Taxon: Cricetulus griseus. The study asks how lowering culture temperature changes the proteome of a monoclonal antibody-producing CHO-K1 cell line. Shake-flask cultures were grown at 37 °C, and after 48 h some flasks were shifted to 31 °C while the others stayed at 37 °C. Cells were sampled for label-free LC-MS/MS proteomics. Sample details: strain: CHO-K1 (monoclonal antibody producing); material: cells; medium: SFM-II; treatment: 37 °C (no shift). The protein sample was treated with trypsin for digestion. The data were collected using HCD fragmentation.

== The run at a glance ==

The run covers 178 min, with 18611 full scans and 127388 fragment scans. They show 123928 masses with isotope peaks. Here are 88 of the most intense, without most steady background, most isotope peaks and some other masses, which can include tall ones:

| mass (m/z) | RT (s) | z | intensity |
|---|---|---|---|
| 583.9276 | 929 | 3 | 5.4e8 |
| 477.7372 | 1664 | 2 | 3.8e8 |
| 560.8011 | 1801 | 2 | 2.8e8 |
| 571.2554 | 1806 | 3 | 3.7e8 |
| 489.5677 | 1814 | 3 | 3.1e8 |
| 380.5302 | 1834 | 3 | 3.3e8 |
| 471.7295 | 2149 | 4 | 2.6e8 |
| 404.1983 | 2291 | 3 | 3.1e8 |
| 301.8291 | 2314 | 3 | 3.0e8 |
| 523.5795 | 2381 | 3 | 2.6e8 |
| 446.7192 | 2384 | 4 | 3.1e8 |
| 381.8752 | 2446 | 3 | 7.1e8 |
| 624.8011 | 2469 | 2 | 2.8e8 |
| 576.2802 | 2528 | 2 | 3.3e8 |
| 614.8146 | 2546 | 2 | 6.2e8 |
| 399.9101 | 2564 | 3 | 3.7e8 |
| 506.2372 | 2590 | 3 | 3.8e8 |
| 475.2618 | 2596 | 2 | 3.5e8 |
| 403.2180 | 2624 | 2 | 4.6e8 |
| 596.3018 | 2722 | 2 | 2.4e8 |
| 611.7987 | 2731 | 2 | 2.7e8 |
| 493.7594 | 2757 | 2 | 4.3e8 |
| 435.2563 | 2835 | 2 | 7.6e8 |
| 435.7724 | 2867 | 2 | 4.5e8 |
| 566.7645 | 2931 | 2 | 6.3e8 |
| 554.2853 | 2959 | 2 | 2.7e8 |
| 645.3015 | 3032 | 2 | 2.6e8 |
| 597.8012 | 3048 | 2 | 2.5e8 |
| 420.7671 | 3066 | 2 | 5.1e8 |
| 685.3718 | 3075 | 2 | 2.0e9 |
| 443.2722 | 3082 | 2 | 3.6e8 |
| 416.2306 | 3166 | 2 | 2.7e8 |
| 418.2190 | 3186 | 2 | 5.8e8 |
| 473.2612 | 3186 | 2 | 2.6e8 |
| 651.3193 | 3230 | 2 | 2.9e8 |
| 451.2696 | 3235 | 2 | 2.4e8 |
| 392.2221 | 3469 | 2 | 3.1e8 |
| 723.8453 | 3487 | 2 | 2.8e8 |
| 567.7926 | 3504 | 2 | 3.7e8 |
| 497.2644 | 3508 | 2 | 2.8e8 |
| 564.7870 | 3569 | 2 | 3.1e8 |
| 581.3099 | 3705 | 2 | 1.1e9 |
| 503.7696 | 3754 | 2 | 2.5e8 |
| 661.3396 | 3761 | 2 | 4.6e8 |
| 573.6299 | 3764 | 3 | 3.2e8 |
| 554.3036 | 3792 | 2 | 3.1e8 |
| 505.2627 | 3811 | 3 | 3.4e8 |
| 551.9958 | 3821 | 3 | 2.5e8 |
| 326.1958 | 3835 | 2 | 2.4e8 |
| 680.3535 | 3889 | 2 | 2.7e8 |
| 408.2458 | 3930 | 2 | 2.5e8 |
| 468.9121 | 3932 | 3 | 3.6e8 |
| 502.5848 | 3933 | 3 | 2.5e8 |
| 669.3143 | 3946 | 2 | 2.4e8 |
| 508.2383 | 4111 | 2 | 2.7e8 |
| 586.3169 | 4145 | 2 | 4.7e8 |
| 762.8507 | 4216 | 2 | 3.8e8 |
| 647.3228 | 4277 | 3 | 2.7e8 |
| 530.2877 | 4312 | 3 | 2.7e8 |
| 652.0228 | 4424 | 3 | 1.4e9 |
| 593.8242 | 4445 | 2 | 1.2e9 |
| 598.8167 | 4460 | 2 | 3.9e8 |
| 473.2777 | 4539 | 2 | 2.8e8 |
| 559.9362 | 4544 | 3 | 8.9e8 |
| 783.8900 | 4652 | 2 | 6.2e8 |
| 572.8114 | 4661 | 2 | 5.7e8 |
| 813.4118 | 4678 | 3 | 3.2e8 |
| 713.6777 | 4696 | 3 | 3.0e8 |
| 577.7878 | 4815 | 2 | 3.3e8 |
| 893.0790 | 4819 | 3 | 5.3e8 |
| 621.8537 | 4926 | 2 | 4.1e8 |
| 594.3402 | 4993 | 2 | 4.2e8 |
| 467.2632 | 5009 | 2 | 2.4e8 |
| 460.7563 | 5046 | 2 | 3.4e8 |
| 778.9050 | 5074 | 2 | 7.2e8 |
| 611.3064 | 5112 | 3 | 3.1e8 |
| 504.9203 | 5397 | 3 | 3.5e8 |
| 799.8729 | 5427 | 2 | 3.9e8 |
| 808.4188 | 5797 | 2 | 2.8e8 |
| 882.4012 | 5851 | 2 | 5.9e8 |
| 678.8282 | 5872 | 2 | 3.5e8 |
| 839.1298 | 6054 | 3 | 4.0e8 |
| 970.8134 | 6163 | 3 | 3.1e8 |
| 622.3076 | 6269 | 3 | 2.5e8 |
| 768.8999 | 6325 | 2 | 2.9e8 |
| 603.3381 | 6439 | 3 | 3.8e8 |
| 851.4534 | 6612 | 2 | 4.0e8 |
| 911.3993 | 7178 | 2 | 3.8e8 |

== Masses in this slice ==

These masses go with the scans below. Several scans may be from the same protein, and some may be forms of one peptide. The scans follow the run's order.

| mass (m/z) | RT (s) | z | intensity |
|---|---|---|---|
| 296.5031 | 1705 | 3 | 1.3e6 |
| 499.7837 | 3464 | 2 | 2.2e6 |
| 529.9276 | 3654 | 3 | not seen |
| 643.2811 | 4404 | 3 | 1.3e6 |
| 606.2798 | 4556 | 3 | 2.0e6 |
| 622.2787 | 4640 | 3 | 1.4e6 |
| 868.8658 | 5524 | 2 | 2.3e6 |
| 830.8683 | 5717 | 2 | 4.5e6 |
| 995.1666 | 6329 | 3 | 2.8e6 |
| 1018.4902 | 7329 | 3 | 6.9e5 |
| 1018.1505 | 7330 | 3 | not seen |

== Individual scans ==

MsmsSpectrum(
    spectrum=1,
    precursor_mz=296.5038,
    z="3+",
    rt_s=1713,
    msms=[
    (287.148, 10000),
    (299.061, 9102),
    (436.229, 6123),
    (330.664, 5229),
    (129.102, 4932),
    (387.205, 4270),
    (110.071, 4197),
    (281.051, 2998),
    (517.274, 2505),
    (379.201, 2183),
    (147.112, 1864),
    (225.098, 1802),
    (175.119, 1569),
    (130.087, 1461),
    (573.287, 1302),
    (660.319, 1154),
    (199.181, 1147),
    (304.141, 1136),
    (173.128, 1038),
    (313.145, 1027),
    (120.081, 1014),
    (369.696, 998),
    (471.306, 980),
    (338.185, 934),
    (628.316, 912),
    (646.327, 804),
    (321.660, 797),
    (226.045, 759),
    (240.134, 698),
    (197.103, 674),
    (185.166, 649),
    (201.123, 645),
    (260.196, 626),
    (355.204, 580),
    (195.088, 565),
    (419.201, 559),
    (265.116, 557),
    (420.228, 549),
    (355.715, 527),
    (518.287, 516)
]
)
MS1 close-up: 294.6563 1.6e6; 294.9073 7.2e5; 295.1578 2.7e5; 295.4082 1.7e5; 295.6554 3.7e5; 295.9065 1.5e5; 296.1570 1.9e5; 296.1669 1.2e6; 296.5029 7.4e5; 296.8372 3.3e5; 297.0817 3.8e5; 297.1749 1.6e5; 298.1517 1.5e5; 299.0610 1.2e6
Rank 1: LKEPC(+57.02)LK
Match probability: 0.90
Runners-up: ILSHGGFR picked at isotope +1 0.05
What each peak is (top candidate):
129.10,y1-H2O
130.09,y1-NH3
147.11,y1
260.20,y2
379.20,y6-NH3++
420.23,y3
517.27,y4
628.32,b5
646.33,y5

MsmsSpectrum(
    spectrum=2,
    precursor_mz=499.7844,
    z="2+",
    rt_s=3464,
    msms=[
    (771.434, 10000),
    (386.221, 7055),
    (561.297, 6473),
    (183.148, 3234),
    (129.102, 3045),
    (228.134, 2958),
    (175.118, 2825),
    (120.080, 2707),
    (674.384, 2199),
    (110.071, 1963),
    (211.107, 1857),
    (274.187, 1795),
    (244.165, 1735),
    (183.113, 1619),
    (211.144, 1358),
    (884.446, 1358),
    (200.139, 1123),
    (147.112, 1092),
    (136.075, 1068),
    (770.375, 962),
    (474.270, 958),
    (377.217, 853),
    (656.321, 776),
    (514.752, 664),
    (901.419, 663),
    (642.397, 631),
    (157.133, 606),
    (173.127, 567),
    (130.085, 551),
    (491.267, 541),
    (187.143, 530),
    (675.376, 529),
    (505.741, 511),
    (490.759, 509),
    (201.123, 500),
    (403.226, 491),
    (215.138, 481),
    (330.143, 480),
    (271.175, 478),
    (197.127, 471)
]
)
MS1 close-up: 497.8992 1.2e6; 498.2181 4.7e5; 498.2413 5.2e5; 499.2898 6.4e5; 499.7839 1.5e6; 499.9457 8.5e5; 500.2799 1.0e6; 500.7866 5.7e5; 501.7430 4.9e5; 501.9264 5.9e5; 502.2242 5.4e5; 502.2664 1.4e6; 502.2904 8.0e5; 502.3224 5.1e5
Rank 1: LNPLSAEVR
Match probability: 0.99
What each peak is:
173.13,int. LS-CO
175.12,y1
183.11,int. LS-H2O
183.15,int. PL-CO
200.14,a2
201.12,int. LS
211.11,b2-NH3
211.14,int. PL
228.13,b2
274.19,y2
377.22,y7-H2O++
386.22,y7++
403.23,y3
474.27,y4
491.27,prec-NH3++
561.30,y5
674.38,y6
771.43,y7

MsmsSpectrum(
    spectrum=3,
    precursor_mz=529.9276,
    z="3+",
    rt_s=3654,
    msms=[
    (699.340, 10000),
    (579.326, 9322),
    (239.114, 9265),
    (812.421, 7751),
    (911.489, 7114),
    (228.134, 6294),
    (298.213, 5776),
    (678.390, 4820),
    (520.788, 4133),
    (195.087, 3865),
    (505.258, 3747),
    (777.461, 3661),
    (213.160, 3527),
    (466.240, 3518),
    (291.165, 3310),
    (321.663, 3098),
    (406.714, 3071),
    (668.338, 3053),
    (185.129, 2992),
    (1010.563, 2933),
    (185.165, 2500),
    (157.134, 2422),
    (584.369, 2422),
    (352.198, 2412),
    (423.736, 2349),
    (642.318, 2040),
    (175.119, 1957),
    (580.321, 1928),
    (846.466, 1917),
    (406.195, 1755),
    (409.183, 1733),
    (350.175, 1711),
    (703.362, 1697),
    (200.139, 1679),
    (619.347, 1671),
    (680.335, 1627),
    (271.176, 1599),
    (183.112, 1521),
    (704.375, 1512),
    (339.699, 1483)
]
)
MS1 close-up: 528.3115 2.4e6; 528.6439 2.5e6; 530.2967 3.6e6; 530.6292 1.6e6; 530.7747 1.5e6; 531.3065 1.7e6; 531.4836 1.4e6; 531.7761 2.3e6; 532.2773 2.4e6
Rank 1: GPSEISAGLVC(+57.02)DINR
Match probability: 0.90
What each peak is:
175.12,y1
466.24,b5-H2O
642.32,b7
699.34,b8
812.42,b9
911.49,b10

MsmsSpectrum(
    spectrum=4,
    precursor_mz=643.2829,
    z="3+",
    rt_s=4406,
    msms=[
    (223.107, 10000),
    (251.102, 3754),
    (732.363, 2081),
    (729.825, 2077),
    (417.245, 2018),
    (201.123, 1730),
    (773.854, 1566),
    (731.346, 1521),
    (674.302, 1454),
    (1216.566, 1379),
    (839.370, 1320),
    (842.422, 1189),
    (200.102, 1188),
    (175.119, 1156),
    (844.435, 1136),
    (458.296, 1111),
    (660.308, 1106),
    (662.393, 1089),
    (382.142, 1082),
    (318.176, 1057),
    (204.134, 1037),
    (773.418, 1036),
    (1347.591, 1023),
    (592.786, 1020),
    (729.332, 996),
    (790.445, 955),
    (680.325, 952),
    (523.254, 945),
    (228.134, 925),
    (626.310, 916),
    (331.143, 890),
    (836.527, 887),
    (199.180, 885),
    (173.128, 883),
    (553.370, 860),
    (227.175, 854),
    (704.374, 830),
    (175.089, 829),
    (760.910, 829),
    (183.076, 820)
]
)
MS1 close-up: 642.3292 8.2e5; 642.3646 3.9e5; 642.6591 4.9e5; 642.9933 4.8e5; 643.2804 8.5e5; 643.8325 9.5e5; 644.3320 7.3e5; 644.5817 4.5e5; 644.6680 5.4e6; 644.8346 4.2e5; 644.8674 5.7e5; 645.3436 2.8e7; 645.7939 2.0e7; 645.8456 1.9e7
Rank 1: SYMAQMDQELAHTSMGK
Match probability: 0.99
What each peak is:
200.10,int. AQ
204.13,y2
223.11,a2
251.10,b2
331.14,int. MAQ
382.14,b3
523.25,y5
660.31,y6
674.30,y12++
729.33,y13-H2O++
729.83,y13-NH3++
731.35,y7
773.85,y14++
839.37,y15++
844.44,y8
1216.57,y11
1347.59,y12

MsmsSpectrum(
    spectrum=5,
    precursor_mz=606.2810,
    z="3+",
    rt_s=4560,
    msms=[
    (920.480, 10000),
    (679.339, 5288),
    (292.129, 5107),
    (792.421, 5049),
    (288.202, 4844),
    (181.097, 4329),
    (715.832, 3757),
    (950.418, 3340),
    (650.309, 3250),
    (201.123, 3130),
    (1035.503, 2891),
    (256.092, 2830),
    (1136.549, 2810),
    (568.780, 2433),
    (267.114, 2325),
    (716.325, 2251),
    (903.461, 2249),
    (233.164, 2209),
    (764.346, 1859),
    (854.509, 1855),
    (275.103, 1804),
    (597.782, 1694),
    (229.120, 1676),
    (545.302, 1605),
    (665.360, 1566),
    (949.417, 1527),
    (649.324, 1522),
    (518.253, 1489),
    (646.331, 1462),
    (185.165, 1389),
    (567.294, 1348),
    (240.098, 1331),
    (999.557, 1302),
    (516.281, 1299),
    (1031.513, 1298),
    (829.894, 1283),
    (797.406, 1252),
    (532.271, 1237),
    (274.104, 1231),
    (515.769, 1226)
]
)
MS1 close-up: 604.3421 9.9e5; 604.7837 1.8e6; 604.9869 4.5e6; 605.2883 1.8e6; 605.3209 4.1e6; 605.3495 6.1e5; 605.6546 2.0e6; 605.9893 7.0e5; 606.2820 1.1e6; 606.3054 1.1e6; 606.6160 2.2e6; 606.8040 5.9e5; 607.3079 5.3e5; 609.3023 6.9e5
Rank 1: GTDIMYTGTIDC(+57.02)WRK
Match probability: 0.99
What each peak is:
256.09,b3-H2O
274.10,b3
518.25,y8++
568.78,y9++
649.32,y4
650.31,y10++
715.83,y11++
764.35,y5
829.89,y13++
1035.50,y8
1136.55,y9
Likely interfering peptide: YQQLFEDIR [z=2] - y2 288.20, b2 292.13, y4 532.27, y5 679.34, y6 792.42, y7 920.48

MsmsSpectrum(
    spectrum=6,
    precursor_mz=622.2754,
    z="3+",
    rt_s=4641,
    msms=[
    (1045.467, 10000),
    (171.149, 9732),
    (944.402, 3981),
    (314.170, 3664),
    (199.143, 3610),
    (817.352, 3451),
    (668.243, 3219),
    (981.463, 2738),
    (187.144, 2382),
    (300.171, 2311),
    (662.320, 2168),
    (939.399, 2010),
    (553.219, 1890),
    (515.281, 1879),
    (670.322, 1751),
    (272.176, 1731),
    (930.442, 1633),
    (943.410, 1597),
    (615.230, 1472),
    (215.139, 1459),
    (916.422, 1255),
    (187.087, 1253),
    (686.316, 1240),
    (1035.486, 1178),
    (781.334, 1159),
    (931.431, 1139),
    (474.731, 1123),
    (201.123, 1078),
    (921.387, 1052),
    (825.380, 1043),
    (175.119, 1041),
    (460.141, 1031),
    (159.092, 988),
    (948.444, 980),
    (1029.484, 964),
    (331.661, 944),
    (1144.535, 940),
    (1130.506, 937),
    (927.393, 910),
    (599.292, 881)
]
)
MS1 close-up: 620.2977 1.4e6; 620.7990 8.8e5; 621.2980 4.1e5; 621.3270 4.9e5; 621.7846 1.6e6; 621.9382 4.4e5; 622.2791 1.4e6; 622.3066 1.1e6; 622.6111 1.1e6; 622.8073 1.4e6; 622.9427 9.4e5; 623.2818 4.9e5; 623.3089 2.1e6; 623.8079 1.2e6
Rank 1: KGTDIM(+15.99)YTGTIDC(+57.02)W(+31.99)R
Match probability: 0.90
What each peak is:
159.09,immonium W
175.12,y1
331.66,b6++
515.28,b5
553.22,y3
599.29,b11++
662.32,b6
668.24,y4
781.33,y5
825.38,b7
921.39,y7-H2O
939.40,y7

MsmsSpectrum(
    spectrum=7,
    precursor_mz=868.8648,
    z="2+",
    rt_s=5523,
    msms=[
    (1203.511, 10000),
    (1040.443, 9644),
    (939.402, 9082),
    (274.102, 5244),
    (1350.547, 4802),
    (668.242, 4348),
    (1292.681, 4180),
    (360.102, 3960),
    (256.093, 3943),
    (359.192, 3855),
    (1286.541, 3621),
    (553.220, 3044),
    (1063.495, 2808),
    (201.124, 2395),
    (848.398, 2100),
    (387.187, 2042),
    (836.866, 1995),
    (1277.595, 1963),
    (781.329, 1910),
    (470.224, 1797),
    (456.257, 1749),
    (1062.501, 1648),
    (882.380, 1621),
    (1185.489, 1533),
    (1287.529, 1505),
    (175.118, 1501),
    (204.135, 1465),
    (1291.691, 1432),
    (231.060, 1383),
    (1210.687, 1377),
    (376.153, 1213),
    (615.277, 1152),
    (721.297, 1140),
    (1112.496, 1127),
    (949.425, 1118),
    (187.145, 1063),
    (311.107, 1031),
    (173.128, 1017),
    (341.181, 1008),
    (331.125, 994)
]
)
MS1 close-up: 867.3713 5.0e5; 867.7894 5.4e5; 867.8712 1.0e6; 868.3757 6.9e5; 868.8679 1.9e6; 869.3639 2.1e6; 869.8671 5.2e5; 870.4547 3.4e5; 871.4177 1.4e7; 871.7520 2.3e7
Compared with scan 6, this peptide measures about 128.09 Da lighter. The peaks in common include that scan's y1, y3, y4, y5 and y7. Shifted by that mass: that scan's b5 to 387.19 (b4 here).
Rank 1: GTDIM(+15.99)YTGTIDC(+57.02)W(+31.99)R
Match probability: 0.90
What each peak is:
175.12,y1
256.09,b3-H2O
274.10,b3
311.11,int. M(+15.99)Y
359.19,a4
376.15,int. DIM(+15.99)
387.19,b4
470.22,b5-CH4SO
553.22,y3
668.24,y4
781.33,y5
836.87,prec-CH4SO++
882.38,y6
939.40,y7
1040.44,y8
1185.49,y9-H2O
1203.51,y9
1286.54,y10-CH4SO
1350.55,y10

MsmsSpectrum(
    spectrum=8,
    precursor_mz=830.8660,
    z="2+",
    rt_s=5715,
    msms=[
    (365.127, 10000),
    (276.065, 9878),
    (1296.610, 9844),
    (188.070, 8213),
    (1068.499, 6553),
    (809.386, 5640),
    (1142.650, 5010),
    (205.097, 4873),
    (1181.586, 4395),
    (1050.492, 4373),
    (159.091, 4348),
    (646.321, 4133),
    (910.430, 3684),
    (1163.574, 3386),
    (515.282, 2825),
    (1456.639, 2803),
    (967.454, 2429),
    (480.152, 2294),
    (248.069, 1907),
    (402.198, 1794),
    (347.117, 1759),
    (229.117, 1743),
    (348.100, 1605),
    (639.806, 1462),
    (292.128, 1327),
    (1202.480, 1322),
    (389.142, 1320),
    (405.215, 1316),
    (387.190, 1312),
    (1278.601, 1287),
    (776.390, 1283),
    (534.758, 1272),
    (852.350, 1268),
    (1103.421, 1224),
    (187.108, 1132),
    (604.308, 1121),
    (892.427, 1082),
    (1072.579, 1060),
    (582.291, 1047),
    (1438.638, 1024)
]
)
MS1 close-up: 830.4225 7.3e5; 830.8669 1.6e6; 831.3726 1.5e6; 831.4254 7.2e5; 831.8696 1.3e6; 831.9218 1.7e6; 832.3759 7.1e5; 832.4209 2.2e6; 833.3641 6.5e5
Rank 1: KGTDIMYTGTIDC(+57.02)W
Match probability: 0.99
What each peak is:
159.09,immonium W
205.10,y1
229.12,int. DI
248.07,int. DC(+57.02)-CO
276.07,int. DC(+57.02)
347.12,y2-H2O
365.13,y2
402.20,b4
480.15,y3
515.28,b5
534.76,b10++
582.29,b11-H2O++
639.81,b12-H2O++
646.32,b6
809.39,b7
852.35,y7
892.43,b8-H2O
910.43,b8
967.45,b9
1050.49,b10-H2O
1068.50,b10
1163.57,b11-H2O
1181.59,b11
1278.60,b12-H2O
1296.61,b12
1438.64,b13-H2O
1456.64,b13

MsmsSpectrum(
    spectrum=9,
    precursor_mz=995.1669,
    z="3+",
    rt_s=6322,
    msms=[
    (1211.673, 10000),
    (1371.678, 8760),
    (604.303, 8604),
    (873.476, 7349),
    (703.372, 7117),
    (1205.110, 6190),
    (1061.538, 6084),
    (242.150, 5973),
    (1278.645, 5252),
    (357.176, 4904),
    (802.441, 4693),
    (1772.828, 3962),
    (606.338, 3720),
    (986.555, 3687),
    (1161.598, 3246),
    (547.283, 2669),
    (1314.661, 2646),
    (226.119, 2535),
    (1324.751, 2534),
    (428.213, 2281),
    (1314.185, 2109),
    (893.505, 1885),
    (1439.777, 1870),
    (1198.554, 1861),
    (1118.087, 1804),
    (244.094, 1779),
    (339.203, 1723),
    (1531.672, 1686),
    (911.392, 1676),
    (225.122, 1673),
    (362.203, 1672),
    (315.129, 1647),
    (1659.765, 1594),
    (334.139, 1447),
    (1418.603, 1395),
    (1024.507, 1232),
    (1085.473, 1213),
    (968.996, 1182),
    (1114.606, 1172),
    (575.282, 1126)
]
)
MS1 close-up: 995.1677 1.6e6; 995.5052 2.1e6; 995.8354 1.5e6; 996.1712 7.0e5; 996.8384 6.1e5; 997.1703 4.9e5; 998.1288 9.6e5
Rank 1: LQDAFSSIGQSC(+57.02)HLDLPQIAVVGGQSAGK
Match probability: 0.99
What each peak is:
225.12,b2-NH3
226.12,int. PQ
242.15,b2
244.09,int. QD
315.13,int. QDA
334.14,int. DAF
339.20,int. LPQ
357.18,b3
362.20,y4
428.21,b4
547.28,y6
575.28,b5
604.30,y7
606.34,y13++
703.37,y8
802.44,y9
873.48,y10
969.00,y19++
986.56,y11
1024.51,y20-NH3++
1061.54,y21++
1118.09,y22++
1161.60,y23++
1205.11,y24++
1211.67,y13
1278.65,y25++
1324.75,y14
1371.68,y27++
1439.78,y15
1772.83,b16

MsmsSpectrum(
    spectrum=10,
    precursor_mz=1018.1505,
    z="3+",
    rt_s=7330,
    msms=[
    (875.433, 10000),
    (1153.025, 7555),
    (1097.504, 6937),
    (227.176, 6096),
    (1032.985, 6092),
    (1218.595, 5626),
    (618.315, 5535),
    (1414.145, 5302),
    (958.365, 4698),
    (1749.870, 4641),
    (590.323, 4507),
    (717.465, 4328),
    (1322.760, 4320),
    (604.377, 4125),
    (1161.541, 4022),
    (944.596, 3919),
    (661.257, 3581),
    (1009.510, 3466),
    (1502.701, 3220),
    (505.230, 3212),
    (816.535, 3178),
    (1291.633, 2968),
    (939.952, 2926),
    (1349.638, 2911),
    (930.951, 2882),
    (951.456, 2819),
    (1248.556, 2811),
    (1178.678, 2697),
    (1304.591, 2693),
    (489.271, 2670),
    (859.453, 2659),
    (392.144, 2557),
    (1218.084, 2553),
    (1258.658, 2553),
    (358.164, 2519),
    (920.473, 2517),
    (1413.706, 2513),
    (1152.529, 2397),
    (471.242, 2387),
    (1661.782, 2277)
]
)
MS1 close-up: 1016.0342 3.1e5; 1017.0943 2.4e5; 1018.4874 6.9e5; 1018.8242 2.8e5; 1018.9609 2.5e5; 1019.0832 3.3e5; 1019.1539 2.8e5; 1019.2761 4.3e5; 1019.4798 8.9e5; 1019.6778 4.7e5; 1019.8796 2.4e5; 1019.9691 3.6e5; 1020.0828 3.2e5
Rank 1: LLEDFLQEGEEPDEDDAYQVLSTLKR
Match probability: 0.90
What each peak is:
227.18,b2
358.16,int. LED
392.14,int. EDF
471.24,b4
505.23,int. LEDF
604.38,y5
618.32,b5
717.47,y6
816.54,y7
859.45,b7
875.43,y15++
930.95,y16-H2O++
939.95,y16++
944.60,y8
1032.99,y18++
1097.50,y19++
1152.53,y20-H2O++
1153.03,y20-NH3++
1161.54,y20++
1178.68,y10
1218.08,y21++
1218.60,y21++ isotope
1291.63,y22++
1749.87,y15

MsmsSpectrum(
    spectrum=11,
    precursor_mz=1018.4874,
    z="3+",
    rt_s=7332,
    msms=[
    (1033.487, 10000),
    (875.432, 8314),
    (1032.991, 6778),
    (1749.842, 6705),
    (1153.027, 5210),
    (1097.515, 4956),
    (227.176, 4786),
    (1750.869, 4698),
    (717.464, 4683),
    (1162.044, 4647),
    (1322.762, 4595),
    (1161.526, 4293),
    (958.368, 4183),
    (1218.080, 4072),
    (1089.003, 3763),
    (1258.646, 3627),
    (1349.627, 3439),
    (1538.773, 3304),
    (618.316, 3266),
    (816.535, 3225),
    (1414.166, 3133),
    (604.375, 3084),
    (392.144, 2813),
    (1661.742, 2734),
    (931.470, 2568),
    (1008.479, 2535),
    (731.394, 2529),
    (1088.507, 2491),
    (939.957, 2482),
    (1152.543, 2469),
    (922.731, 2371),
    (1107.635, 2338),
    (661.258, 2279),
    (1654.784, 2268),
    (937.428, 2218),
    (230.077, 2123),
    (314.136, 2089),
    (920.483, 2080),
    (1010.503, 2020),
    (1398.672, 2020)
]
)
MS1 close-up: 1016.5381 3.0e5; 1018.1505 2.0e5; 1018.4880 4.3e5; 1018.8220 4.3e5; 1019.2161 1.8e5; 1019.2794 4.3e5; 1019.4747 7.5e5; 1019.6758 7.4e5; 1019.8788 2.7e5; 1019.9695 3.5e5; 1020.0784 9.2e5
Rank 1: LLEDFLQEGEEPDEDDAYQVLSTLKR picked at isotope +1
Match probability: 0.80
Runners-up: LLEDFLQ(+0.98)EGEEPDEDDAYQVLSTLKR 0.10
What each peak is (top candidate):
227.18,b2
392.14,int. EDF
604.38,y5
618.32,b5
717.46,y6
731.39,b6
816.54,y7
875.43,y15++
939.96,y16++
1032.99,y18++
1033.49,y18++ isotope
1088.51,y19-H2O++
1089.00,y19-NH3++
1097.52,y19++
1107.64,y9
1152.54,y20-H2O++
1153.03,y20-NH3++
1161.53,y20++
1218.08,y21++
1749.84,y15

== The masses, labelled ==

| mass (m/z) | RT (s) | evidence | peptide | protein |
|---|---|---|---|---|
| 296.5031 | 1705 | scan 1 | LKEPC(+57.02)LK | Dnm2 |
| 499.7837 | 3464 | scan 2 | LNPLSAEVR | Lrrc20 |
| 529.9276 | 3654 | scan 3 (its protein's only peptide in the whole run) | GPSEISAGLVC(+57.02)DINR | Tetratricopeptide repeat and ankyrin repeat containing 1 (A0A8C2QFD0) (rests on one peptide) |
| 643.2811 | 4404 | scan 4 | SYMAQMDQELAHTSMGK | Ecd |
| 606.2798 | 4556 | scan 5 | GTDIMYTGTIDC(+57.02)WRK | Slc25a5 |
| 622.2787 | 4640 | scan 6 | KGTDIM(+15.99)YTGTIDC(+57.02)W(+31.99)R | Slc25a5 |
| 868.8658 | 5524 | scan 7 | GTDIM(+15.99)YTGTIDC(+57.02)W(+31.99)R | Slc25a5 |
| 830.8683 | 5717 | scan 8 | KGTDIMYTGTIDC(+57.02)W | Slc25a5 |
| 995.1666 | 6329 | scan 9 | LQDAFSSIGQSC(+57.02)HLDLPQIAVVGGQSAGK | Dnm2 |
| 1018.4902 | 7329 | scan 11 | LLEDFLQEGEEPDEDDAYQVLSTLKR picked at isotope +1 (uncertain) | Stag2 |
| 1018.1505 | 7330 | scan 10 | LLEDFLQEGEEPDEDDAYQVLSTLKR | Stag2 |

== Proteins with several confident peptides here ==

- Scans 1 and 9: 2 peptides of Dynamin-2 (Dnm2, A0A8C2M8V3). These scans cover residues 16-44 and 420-426 of its 870 residues.
- Scans 5, 6, 7 and 8: 4 peptides of ADP/ATP translocase (Slc25a5, A0A8C2LJ81). These scans cover residues 245-260 of its 298 residues.